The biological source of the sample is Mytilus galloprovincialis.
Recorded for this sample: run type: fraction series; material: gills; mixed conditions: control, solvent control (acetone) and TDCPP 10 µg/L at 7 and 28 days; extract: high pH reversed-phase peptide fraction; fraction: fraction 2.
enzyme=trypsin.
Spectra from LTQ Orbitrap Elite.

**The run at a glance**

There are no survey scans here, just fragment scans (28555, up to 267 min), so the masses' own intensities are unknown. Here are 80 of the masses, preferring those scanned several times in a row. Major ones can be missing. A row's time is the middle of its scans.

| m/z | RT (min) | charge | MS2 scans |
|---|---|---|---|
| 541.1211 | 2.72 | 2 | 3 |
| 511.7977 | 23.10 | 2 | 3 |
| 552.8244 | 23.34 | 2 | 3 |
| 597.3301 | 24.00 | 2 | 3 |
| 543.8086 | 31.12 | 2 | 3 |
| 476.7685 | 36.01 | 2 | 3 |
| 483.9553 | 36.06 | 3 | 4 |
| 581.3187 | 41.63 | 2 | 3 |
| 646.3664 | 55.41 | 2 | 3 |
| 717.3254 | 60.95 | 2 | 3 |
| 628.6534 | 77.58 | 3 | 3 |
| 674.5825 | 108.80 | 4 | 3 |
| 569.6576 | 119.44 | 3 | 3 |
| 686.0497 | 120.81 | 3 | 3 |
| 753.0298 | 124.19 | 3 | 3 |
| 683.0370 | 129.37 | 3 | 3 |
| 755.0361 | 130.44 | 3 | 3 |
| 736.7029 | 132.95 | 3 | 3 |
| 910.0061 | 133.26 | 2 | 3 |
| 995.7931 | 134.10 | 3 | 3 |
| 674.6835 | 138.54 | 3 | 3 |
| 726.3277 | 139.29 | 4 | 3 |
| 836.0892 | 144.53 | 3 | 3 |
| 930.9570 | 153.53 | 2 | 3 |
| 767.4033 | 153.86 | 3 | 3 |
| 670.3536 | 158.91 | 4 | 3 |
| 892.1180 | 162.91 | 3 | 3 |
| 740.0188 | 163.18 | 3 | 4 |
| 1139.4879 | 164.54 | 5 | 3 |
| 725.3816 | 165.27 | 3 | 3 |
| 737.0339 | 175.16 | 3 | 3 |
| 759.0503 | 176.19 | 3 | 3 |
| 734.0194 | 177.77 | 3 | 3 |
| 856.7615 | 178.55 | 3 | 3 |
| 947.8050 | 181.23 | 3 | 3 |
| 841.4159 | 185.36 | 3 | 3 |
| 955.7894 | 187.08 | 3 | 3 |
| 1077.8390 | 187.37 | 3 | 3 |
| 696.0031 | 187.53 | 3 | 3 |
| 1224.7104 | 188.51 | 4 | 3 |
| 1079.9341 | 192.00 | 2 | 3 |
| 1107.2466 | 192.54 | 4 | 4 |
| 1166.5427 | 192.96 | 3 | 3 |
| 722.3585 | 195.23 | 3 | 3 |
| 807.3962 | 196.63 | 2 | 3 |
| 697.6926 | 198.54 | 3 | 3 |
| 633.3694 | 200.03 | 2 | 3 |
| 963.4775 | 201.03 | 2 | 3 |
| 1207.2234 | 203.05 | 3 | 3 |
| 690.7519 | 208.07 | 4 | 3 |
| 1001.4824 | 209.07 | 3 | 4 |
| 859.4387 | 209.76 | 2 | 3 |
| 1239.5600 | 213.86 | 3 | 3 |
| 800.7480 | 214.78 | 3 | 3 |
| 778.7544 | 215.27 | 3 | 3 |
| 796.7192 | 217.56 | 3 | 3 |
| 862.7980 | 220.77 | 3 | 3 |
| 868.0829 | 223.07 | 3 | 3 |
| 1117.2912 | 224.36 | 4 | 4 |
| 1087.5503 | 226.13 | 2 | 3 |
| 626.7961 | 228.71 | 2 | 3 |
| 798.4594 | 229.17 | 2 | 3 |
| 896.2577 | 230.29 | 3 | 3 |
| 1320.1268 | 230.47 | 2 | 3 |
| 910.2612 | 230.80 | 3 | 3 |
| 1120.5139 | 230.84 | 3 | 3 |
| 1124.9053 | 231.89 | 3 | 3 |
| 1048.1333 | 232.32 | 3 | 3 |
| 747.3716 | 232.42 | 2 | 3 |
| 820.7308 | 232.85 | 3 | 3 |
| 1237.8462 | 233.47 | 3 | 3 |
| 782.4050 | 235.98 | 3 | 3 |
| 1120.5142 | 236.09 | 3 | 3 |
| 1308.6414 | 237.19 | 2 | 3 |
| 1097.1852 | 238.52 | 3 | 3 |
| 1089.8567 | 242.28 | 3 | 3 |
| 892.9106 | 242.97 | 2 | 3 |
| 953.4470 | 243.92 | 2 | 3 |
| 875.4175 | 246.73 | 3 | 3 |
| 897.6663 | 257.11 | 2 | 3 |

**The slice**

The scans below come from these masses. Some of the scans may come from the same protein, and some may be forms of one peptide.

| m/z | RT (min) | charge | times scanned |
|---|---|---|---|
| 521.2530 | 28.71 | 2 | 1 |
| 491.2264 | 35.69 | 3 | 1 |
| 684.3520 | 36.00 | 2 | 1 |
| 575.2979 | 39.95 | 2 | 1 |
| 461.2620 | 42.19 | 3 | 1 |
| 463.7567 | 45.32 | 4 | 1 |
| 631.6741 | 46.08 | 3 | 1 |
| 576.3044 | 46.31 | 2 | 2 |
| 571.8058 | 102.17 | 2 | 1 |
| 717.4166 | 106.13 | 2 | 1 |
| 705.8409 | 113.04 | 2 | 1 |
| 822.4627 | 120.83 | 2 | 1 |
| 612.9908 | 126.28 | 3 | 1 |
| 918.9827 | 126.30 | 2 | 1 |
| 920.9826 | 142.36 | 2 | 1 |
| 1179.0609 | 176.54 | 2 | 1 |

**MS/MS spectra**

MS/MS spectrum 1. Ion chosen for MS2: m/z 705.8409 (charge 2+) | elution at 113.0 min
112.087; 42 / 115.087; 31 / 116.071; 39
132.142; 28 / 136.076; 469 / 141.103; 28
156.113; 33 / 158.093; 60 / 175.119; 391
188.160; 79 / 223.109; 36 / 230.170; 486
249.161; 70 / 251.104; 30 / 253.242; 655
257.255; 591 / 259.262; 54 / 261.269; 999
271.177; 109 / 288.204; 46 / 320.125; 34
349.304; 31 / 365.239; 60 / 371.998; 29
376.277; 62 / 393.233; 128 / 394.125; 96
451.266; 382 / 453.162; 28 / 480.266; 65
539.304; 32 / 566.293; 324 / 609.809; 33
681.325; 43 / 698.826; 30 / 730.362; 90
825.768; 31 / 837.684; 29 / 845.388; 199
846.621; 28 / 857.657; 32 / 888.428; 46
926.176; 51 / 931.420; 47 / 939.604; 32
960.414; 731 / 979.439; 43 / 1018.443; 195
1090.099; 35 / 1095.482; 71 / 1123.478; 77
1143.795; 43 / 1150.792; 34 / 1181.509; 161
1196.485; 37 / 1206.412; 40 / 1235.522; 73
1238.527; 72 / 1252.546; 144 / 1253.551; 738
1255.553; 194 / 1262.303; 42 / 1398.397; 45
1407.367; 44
Assigned peaks: 175.119 = y1 +R, 288.204 = y2 +L, 451.266 = y3 +Y, 566.293 = y4 +D, 681.325 = y5 +D, 931.420 = y7 +SY, 1018.443 = y8 +S, 393.233 = b1 +[TMT6plex]-Y, 480.266 = b2 +S, 730.362 = b4 +SY, 845.388 = b5 +D, 960.414 = b6 +D, 1123.478 = b7 +Y, 158.093 = y1-NH3, 271.177 = y2-NH3, 365.239 = a1, 539.304 = a3, 1095.482 = a7, 394.125 = YDD internal, 453.162 = SSYD internal, 112.087 = immonium R-NH3, 136.076 = immonium Y, 230.170 = whole tag
Assignment: [TMT6plex]-YSSYDDYLR
Confidence in the match: 0.99
Protein: SCP domain-containing protein (MGAL_10B089594, A0A8B6ETA0)

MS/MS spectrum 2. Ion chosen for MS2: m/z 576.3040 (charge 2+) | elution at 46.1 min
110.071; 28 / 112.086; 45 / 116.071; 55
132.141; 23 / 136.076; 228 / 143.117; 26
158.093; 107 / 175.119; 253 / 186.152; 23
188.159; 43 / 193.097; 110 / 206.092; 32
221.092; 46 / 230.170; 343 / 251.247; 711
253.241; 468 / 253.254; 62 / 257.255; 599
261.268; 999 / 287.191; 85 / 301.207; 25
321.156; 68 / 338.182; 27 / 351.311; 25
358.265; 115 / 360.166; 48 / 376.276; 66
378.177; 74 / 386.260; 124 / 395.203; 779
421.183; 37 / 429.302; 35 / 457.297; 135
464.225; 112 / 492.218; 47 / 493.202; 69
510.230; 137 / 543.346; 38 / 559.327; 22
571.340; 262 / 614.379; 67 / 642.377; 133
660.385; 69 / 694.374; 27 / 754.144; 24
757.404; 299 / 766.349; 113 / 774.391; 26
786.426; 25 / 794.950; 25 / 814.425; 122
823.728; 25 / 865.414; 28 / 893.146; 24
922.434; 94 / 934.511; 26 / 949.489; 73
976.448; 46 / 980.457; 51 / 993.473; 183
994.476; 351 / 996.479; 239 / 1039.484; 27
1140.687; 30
Assigned peaks: 175.119 = y1 +R, 338.182 = y2 +Y, 395.203 = y3 +G, 510.230 = y4 +N[Deamidated], 766.349 = y7 +ANA, 865.414 = y8 +V, 287.191 = b1 +[TMT6plex]-G, 386.260 = b2 +V, 457.297 = b3 +A, 571.340 = b4 +N, 642.377 = b5 +A, 757.404 = b6 +N[Deamidated], 814.425 = b7 +G, 158.093 = y1-NH3, 321.156 = y2-NH3, 378.177 = y3-NH3, 492.218 = y4-H2O, 493.202 = y4-NH3, 358.265 = a2, 429.302 = a3, 543.346 = a4, 614.379 = a5, 786.426 = a7, 112.086 = immonium R-NH3, 136.076 = immonium Y, 230.170 = whole tag
Assignment: [TMT6plex]-GVANAN[Deamidated]GYR
Confidence in the match: 0.99
Protein: PH domain-containing protein (MGAL_10B061972, A0A8B6BZ80)

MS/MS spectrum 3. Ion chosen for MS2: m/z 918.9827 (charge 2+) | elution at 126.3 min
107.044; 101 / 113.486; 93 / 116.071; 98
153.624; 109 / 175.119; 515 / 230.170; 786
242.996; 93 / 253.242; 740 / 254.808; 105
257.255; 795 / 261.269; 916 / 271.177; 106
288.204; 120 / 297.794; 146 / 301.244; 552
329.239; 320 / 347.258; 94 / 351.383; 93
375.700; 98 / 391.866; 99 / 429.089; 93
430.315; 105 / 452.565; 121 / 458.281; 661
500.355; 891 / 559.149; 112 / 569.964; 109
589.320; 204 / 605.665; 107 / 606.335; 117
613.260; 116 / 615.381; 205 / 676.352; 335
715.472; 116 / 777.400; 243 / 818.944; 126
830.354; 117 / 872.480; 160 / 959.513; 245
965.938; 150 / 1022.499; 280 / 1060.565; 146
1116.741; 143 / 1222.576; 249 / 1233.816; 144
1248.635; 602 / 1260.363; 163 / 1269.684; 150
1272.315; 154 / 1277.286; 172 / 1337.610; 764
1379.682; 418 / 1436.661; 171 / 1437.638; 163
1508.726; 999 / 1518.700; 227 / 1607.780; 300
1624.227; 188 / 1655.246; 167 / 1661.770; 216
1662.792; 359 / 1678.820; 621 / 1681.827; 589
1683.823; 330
Assigned peaks: 175.119 = y1 +R, 288.204 = y2 +I, 500.355 = y4 +VI, 615.381 = y5 +D, 872.480 = y8 +GAE, 959.513 = y9 +S, 1060.565 = y10 +T, 1248.635 = y12 +ST, 1379.682 = y13 +M, 1508.726 = y14 +E, 329.239 = b1 +[TMT6plex]-V, 458.281 = b2 +E, 589.320 = b3 +M, 676.352 = b4 +S, 777.400 = b5 +T, 1022.499 = b8 +TSG, 1222.576 = b10 +AE, 1337.610 = b11 +D, 1436.661 = b12 +V, 271.177 = y2-NH3, 301.244 = a1, 230.170 = whole tag
Assignment: [TMT6plex]-VEMSTTSGAEDVIIR
Confidence in the match: 0.99
Protein: Integrin beta (MGAL_10B081460, A0A8B6DS00)

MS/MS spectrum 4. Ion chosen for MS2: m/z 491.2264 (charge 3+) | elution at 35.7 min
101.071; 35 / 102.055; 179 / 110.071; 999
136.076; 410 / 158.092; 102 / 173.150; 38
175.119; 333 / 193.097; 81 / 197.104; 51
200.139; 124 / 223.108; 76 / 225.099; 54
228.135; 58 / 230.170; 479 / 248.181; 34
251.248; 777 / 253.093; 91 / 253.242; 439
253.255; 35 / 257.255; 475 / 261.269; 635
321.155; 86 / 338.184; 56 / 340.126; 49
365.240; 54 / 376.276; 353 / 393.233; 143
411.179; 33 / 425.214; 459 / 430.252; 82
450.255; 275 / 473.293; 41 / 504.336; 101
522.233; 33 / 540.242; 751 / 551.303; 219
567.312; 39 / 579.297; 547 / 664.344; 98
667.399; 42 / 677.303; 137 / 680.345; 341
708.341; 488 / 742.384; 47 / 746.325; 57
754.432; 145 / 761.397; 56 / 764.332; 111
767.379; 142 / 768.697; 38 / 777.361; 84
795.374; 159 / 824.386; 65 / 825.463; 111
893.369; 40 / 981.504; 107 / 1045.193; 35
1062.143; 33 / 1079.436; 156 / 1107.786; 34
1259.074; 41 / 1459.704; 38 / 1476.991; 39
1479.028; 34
Assigned peaks: 175.119 = y1 +R, 338.184 = y2 +Y, 425.214 = y3 +S, 540.242 = y4 +D, 677.303 = y5 +H, 764.332 = y6 +S, 893.369 = y7 +E, 1079.436 = y9 +GE, 393.233 = b1 +[TMT6plex]-Y, 450.255 = b2 +G, 579.297 = b3 +E, 708.341 = b4 +E, 795.374 = b5 +S, 158.092 = y1-NH3, 321.155 = y2-NH3, 522.233 = y4-H2O, 746.325 = y6-H2O, 777.361 = b5-H2O, 365.240 = a1, 551.303 = a3, 680.345 = a4, 767.379 = a5, 197.104 = SH-CO internal, 225.099 = SH internal, 253.093 = HD internal, 340.126 = SHD internal, 102.055 = immonium E, 110.071 = immonium H, 136.076 = immonium Y, 230.170 = whole tag
Assignment: [TMT6plex]-YGEESHDSYR
Confidence in the match: 0.99
Protein: Dynein heavy chain, axonemal (MGAL_10B063050, A0A8B6DPS1)

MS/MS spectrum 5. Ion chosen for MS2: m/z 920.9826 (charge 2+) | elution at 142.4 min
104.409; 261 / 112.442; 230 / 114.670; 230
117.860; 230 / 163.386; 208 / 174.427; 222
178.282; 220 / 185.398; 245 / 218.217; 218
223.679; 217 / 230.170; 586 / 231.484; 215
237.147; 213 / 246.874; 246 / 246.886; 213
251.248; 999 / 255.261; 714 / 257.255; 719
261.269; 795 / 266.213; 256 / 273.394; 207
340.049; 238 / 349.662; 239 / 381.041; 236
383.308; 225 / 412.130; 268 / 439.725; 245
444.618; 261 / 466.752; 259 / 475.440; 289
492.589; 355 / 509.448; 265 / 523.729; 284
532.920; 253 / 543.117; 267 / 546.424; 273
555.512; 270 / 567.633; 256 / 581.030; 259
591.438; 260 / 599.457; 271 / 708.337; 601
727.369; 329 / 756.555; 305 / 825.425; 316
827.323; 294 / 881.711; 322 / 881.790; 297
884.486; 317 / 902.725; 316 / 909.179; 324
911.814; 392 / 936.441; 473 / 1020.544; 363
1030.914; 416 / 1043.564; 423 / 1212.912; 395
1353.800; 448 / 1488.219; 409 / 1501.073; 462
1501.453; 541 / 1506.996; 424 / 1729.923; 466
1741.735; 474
Assigned peaks: 1020.544 = y7, 708.337 = b4, 936.441 = b6 +ID, 230.170 = whole tag
Assignment: [TMT6plex]-SFEDIDESALEK[TMT6plex]
Confidence in the match: 0.40
Protein: Dynein heavy chain, axonemal (MGAL_10B063050, A0A8B6DPS1), if the peptide is right

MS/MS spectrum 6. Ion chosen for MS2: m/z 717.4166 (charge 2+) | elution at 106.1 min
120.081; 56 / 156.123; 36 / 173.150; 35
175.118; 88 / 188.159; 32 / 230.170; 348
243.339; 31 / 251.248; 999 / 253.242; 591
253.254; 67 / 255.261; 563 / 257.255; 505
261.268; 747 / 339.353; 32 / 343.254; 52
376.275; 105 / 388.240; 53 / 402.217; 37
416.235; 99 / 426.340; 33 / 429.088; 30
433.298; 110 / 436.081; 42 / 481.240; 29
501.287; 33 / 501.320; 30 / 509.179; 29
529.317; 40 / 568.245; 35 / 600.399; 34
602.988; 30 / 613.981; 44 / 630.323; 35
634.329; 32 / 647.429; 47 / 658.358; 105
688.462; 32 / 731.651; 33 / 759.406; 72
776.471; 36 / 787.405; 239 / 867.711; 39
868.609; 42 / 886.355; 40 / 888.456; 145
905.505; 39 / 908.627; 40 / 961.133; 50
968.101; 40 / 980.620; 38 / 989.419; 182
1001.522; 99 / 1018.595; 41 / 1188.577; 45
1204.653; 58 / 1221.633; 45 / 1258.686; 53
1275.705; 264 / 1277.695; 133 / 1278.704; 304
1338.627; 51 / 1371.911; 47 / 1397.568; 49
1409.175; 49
Assigned peaks: 376.275 = y1 +K[TMT6plex], 433.298 = y2 +G, 647.429 = y4 +TI, 776.471 = y5 +E, 905.505 = y6 +E, 1018.595 = y7 +L, 416.235 = b2 +[TMT6plex]-GE, 529.317 = b3 +L, 658.358 = b4 +E, 787.405 = b5 +E, 888.456 = b6 +T, 1001.522 = b7 +I, 501.287 = y7-NH3^2, 388.240 = a2, 501.320 = a3, 759.406 = a5, 230.170 = whole tag
Assignment: [TMT6plex]-GELEETIGK[TMT6plex]
Confidence in the match: 0.99
Protein: Dynein heavy chain, axonemal (MGAL_10B063050, A0A8B6DPS1)

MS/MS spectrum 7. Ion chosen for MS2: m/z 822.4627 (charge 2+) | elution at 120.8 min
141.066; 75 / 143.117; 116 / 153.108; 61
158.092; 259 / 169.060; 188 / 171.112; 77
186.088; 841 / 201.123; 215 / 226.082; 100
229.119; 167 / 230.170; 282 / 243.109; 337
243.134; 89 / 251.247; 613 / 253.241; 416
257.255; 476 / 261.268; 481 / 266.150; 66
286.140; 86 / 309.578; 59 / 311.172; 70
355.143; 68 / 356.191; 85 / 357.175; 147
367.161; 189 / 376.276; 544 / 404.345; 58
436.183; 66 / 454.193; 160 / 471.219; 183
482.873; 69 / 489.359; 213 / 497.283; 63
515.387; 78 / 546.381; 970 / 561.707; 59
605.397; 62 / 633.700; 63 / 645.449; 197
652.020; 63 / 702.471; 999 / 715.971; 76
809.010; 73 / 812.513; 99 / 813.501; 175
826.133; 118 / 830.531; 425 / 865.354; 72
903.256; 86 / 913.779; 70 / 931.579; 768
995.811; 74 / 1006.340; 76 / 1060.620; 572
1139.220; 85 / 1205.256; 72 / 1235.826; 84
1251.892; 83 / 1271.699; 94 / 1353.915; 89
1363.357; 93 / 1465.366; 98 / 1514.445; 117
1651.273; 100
Assigned peaks: 376.276 = y1 +K[TMT6plex], 489.359 = y2 +I, 546.381 = y3 +G, 645.449 = y4 +V, 702.471 = y5 +G, 830.531 = y6 +Q, 931.579 = y7 +T, 1060.620 = y8 +E, 186.088 = b2 +NA, 243.109 = b3 +G, 356.191 = b4 +L, 471.219 = b5 +D, 813.501 = y6-NH3, 1271.699 = y10-NH3, 169.060 = b2-NH3, 226.082 = b3-NH3, 454.193 = b5-NH3, 158.092 = a2, 143.117 = GL-CO internal, 171.112 = GL internal, 201.123 = LD-CO internal, 229.119 = LD internal, 243.134 = IE internal, 286.140 = GLD internal, 357.175 = AGLD internal, 230.170 = whole tag
Assignment: NAGLDIETQGVGIK[TMT6plex]
Confidence in the match: 0.99
Protein: T-complex protein 1 subunit theta (MGAL_10B079740, A0A8B6CDY5)

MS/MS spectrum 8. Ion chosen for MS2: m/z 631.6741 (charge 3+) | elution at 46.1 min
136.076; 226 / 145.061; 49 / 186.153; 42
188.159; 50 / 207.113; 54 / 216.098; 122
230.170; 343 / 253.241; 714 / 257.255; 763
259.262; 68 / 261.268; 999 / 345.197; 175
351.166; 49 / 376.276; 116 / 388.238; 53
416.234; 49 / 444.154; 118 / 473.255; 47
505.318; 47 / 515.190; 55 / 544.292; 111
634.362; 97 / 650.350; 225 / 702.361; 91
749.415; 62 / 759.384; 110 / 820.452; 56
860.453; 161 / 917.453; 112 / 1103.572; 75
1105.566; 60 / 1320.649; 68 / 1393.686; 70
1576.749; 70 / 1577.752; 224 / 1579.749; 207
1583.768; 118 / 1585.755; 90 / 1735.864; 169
Assigned peaks: 376.276 = y1 +K[TMT6plex], 505.318 = y2 +E, 634.362 = y3 +E, 345.197 = b1 +[TMT6plex]-D, 416.234 = b2 +A, 473.255 = b3 +G, 544.292 = b4 +A, 702.361 = b6 +SA, 759.384 = b7 +G, 917.453 = b9 +TG, 388.238 = a2, 230.170 = whole tag
Assignment: [TMT6plex]-DAGASAGTGVSREEK[TMT6plex]
Confidence in the match: 0.99
Protein: a variant or close relative of Dynein heavy chain, axonemal (MGAL_10B063050, A0A8B6DPS1)

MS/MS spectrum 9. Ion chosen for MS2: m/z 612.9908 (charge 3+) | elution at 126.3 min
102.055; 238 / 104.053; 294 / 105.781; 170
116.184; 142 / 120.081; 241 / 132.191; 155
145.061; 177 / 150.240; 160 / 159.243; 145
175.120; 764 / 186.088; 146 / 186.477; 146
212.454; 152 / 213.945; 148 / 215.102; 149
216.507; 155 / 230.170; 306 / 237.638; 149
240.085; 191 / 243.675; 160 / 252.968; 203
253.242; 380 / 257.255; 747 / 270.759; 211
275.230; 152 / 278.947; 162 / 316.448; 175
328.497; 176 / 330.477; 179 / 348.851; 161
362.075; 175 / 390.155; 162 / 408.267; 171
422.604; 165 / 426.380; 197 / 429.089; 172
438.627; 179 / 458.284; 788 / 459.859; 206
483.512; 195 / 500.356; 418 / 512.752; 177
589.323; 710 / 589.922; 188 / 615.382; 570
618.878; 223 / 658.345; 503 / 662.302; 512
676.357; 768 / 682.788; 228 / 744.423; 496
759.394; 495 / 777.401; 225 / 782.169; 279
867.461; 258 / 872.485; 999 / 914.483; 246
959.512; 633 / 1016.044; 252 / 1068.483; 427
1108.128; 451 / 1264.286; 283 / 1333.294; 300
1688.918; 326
Same neutral mass as scan 3, in a different charge state and at about the same time. Recurring here: that scan's b3, b4, b5, y1, y4, y5, y8 and y9.
Assigned peaks: 175.120 = y1 +R, 500.356 = y4 +VII, 615.382 = y5 +D, 744.423 = y6 +E, 872.485 = y8 +GA, 959.512 = y9 +S, 458.284 = b2 +[TMT6plex]-VE, 589.323 = b3 +M, 676.357 = b4 +S, 777.401 = b5 +T, 658.345 = b4-H2O, 759.394 = b5-H2O, 145.061 = SG internal, 215.102 = DV internal, 102.055 = immonium E, 104.053 = immonium M, 230.170 = whole tag
Assignment: [TMT6plex]-VEMSTTSGAEDVIIR
Confidence in the match: 0.99
Protein: Integrin beta (MGAL_10B081460, A0A8B6DS00)

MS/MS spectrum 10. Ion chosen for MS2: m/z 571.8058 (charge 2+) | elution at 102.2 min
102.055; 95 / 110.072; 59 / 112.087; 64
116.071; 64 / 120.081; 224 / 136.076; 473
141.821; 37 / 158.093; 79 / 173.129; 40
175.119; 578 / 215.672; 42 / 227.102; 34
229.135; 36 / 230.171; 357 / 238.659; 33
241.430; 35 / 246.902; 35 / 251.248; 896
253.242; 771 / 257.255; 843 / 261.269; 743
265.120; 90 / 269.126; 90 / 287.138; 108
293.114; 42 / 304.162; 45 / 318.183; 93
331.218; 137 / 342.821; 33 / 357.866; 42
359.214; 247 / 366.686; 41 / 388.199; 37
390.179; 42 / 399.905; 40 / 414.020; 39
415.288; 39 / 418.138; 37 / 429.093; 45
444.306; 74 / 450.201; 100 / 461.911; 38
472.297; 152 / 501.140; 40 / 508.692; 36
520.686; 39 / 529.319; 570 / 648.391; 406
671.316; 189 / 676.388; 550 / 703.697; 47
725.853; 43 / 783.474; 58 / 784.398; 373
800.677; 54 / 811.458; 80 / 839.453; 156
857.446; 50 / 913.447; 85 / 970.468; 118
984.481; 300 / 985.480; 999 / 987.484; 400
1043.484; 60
Assigned peaks: 175.119 = y1 +R, 304.162 = y2 +E, 671.316 = y5 +GFY, 784.398 = y6 +L, 359.214 = b1 +[TMT6plex]-E, 472.297 = b2 +L, 529.319 = b3 +G, 676.388 = b4 +F, 839.453 = b5 +Y, 158.093 = y1-NH3, 287.138 = y2-NH3, 450.201 = y3-NH3, 331.218 = a1, 444.306 = a2, 648.391 = a4, 811.458 = a5, 318.183 = LGF internal, 102.055 = immonium E, 112.087 = immonium R-NH3, 120.081 = immonium F, 136.076 = immonium Y, 230.171 = whole tag
Assignment: [TMT6plex]-ELGFYER
Confidence in the match: 0.98
Protein: Uncharacterized protein (MGAL_10B063965, A0A8B6E9W8)

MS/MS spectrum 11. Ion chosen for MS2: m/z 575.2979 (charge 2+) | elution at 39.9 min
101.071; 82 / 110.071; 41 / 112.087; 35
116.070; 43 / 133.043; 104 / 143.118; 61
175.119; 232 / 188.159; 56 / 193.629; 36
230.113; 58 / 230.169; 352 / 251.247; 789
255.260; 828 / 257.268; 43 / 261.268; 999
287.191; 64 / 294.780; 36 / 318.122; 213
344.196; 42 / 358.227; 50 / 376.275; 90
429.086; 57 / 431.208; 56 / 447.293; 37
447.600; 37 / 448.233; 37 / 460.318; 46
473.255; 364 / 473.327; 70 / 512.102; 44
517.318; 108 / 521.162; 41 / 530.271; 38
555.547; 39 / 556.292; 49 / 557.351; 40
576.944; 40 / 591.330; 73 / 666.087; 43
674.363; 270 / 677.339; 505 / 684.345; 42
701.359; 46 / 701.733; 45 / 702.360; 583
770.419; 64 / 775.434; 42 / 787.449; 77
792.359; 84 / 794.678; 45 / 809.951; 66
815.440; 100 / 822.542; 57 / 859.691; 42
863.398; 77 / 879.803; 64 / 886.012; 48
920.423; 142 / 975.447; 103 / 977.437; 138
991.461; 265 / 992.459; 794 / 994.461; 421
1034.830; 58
Assigned peaks: 175.119 = y1 +R, 448.233 = y3 +LC[Carbamidomethyl], 677.339 = y5 +TQ, 792.359 = y6 +D, 863.398 = y7 +A, 287.191 = b1 +[TMT6plex]-G, 358.227 = b2 +A, 473.255 = b3 +D, 702.360 = b5 +TQ, 815.440 = b6 +L, 318.122 = y2-NH3, 431.208 = y3-NH3, 556.292 = b4-H2O, 684.345 = b5-H2O, 674.363 = a5, 787.449 = a6, 101.071 = immonium Q, 112.087 = immonium R-NH3, 133.043 = immonium C(cam), 230.169 = whole tag
Assignment: [TMT6plex]-GADTQLC[Carbamidomethyl]R
Confidence in the match: 0.45
Not ruled out: [TMT6plex]-GADTQIC[Carbamidomethyl]R, probability 0.45
Protein: a variant or close relative of Ankyrin (MGAL_10B085571, A0A8B6HAX2)

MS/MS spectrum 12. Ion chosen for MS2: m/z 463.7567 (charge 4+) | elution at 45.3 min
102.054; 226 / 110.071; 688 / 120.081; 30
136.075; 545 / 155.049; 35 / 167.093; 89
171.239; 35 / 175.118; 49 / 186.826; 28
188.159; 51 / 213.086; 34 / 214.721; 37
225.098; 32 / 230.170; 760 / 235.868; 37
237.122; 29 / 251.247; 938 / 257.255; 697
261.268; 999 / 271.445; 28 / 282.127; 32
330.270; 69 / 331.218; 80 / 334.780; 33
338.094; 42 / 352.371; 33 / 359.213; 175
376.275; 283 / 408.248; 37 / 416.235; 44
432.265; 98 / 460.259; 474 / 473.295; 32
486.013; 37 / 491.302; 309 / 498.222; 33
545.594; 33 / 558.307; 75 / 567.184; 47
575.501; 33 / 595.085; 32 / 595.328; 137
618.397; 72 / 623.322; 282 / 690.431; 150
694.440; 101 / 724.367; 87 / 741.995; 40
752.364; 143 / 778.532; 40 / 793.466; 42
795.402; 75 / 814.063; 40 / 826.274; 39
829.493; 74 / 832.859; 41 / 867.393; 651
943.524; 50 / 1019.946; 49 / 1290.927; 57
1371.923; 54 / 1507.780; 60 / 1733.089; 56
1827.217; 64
Assigned peaks: 376.275 = y1 +K[TMT6plex], 491.302 = y2 +D, 359.213 = b1 +[TMT6plex]-E, 460.259 = b2 +T, 623.322 = b3 +Y, 752.364 = b4 +E, 867.393 = b5 +D, 473.295 = y2-H2O, 331.218 = a1, 432.265 = a2, 595.328 = a3, 724.367 = a4, 102.054 = immonium E, 110.071 = immonium H, 136.075 = immonium Y, 230.170 = whole tag
Assignment: [TMT6plex]-ETYEDHK[TMT6plex]DK[TMT6plex]
Confidence in the match: 0.99
Protein: Dynein heavy chain, axonemal (MGAL_10B063050, A0A8B6DPS1) (or a close relative)

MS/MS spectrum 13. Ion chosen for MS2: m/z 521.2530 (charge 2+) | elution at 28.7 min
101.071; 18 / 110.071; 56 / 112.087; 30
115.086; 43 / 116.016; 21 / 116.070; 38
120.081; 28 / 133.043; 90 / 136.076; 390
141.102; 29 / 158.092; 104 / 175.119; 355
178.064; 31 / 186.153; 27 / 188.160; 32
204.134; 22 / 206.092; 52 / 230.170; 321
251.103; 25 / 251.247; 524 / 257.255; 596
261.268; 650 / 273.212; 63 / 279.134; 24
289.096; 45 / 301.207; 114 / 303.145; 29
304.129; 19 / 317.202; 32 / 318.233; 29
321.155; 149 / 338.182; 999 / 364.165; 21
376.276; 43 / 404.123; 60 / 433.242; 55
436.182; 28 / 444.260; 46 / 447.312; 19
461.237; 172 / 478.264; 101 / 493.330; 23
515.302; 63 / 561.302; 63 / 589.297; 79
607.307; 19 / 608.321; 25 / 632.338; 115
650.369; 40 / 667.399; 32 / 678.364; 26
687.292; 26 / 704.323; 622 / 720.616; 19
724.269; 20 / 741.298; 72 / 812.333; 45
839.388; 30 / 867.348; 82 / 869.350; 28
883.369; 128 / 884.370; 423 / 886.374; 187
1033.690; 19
Assigned peaks: no assignments
Assignment: no reliable match

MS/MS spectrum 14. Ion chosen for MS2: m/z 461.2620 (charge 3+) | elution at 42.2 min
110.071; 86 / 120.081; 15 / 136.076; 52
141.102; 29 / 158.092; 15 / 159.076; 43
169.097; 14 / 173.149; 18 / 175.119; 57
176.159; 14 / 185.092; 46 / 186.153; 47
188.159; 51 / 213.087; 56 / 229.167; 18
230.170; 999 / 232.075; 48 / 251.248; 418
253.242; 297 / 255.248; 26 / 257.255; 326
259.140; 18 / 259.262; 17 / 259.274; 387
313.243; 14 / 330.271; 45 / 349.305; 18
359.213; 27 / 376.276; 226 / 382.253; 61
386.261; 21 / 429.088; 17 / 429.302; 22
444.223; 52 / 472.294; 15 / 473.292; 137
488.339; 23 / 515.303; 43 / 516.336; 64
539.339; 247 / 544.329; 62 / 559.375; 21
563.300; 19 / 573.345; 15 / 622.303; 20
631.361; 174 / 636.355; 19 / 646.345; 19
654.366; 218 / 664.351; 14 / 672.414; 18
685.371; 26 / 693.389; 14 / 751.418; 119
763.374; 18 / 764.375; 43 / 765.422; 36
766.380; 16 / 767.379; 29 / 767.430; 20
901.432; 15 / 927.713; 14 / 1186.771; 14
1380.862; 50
Assigned peaks: 376.276 = y1 +K[TMT6plex], 539.339 = y2 +Y, 654.366 = y3 +D, 751.418 = y4 +P, 159.076 = b2 +SA, 516.336 = b3 +K[TMT6plex], 631.361 = b4 +D, 636.355 = y3-H2O, 488.339 = a3, 544.329 = AK[TMT6plex]D internal, 685.371 = K[TMT6plex]DPD internal, 136.076 = immonium Y, 230.170 = whole tag
Assignment: SAK[TMT6plex]DPDYK[TMT6plex]
Confidence in the match: 0.99
Protein: Uncharacterized protein (MGAL_10B063965, A0A8B6E9W8)

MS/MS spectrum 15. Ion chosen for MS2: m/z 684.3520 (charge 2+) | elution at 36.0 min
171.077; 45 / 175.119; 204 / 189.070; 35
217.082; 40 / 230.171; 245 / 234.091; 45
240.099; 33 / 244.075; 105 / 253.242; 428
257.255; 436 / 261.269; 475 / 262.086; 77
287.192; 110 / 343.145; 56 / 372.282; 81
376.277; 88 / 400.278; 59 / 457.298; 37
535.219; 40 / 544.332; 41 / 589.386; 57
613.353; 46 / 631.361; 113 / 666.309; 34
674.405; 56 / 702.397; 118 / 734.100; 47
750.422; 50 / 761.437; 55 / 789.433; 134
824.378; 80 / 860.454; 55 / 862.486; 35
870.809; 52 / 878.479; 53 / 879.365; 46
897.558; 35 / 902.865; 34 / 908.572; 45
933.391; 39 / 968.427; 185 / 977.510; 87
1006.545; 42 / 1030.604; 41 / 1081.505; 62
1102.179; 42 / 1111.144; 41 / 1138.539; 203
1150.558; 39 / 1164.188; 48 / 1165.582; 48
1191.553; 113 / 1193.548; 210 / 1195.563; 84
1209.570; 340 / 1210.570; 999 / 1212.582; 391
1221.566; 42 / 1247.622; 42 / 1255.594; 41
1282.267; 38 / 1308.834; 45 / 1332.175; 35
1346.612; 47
Assigned peaks: 175.119 = y1 +R, 666.309 = y6, 824.378 = y8 +SA, 968.427 = y10 +GS, 1081.505 = y11 +I, 287.192 = b1 +[TMT6plex]-G, 400.278 = b2 +I, 457.298 = b3 +G, 544.332 = b4 +S, 631.361 = b5 +S, 702.397 = b6 +A, 789.433 = b7 +S, 977.510 = b9 +TS, 613.353 = b5-H2O, 372.282 = a2, 674.405 = a6, 761.437 = a7, 230.171 = whole tag
Assignment: [TMT6plex]-GIGSSASTSSER
Confidence in the match: 0.99
Protein: ATP-dependent RNA helicase DDX42 (A0A140D2S5)

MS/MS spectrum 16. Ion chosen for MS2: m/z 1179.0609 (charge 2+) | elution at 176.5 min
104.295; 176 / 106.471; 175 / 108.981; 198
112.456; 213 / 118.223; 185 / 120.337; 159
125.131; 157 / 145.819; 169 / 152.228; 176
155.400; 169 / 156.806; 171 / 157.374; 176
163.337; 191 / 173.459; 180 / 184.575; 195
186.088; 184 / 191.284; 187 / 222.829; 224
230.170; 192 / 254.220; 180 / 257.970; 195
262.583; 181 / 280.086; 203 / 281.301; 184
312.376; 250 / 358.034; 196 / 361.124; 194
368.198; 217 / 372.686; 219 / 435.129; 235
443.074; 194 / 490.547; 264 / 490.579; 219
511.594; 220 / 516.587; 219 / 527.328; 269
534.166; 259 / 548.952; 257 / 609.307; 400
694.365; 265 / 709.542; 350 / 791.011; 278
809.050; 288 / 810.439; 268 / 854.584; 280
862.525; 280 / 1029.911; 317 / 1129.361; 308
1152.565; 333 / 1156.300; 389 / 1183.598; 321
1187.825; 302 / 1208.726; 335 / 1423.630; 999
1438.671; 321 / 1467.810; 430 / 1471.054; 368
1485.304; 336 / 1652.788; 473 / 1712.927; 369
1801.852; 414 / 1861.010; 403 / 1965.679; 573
Assigned peaks: 1423.630 = y12, 609.307 = b3 +[TMT6plex]-TYD, 230.170 = whole tag
Assignment: [TMT6plex]-TYDPLDPSNPEFLDDYAR
Confidence in the match: 0.60
Protein: a variant or close relative of Dynein heavy chain, axonemal (MGAL_10B063050, A0A8B6DPS1), if the peptide is right

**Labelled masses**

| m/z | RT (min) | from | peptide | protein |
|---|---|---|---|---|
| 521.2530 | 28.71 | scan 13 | unknown | - |
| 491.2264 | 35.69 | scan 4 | [TMT6plex]-YGEESHDSYR | Dynein heavy chain, axonemal (A0A8B6DPS1) |
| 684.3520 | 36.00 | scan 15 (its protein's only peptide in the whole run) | [TMT6plex]-GIGSSASTSSER | ATP-dependent RNA helicase DDX42 (A0A140D2S5) (rests on one peptide) |
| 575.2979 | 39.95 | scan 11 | [TMT6plex]-GADTQLC[Carbamidomethyl]R (I or L uncertain) | a variant or close relative of Ankyrin (A0A8B6HAX2) |
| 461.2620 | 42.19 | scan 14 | SAK[TMT6plex]DPDYK[TMT6plex] | Uncharacterized protein (A0A8B6E9W8) |
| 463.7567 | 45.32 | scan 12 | [TMT6plex]-ETYEDHK[TMT6plex]DK[TMT6plex] | Dynein heavy chain, axonemal (A0A8B6DPS1) (or a close relative) |
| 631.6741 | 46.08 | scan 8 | [TMT6plex]-DAGASAGTGVSREEK[TMT6plex] | a variant or close relative of Dynein heavy chain, axonemal (A0A8B6DPS1) |
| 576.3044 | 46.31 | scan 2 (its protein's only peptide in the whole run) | [TMT6plex]-GVANAN[Deamidated]GYR | PH domain-containing protein (A0A8B6BZ80) (rests on one peptide) |
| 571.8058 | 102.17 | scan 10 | [TMT6plex]-ELGFYER | Uncharacterized protein (A0A8B6E9W8) |
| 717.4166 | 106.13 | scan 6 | [TMT6plex]-GELEETIGK[TMT6plex] | Dynein heavy chain, axonemal (A0A8B6DPS1) |
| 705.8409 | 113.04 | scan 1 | [TMT6plex]-YSSYDDYLR | SCP domain-containing protein (A0A8B6ETA0) |
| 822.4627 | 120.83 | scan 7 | NAGLDIETQGVGIK[TMT6plex] | T-complex protein 1 subunit theta (A0A8B6CDY5) |
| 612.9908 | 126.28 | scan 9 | [TMT6plex]-VEMSTTSGAEDVIIR | Integrin beta (A0A8B6DS00) |
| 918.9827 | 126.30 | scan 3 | [TMT6plex]-VEMSTTSGAEDVIIR | Integrin beta (A0A8B6DS00) |
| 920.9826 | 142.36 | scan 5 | [TMT6plex]-SFEDIDESALEK[TMT6plex] (only a guess) | Dynein heavy chain, axonemal (A0A8B6DPS1), if the peptide is right |
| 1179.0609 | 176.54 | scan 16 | [TMT6plex]-TYDPLDPSNPEFLDDYAR (uncertain) | a variant or close relative of Dynein heavy chain, axonemal (A0A8B6DPS1), if the peptide is right |

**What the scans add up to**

- Scans 4, 6, 8 and 12: 4 peptides of Dynein heavy chain, axonemal (MGAL_10B063050, A0A8B6DPS1) or of its close relatives. Scans 5 and 16 may belong here too.
- Scans 10 and 14: 2 peptides of Uncharacterized protein (MGAL_10B063965, A0A8B6E9W8). These scans cover residues 89-95 and 297-304 of its 373 residues.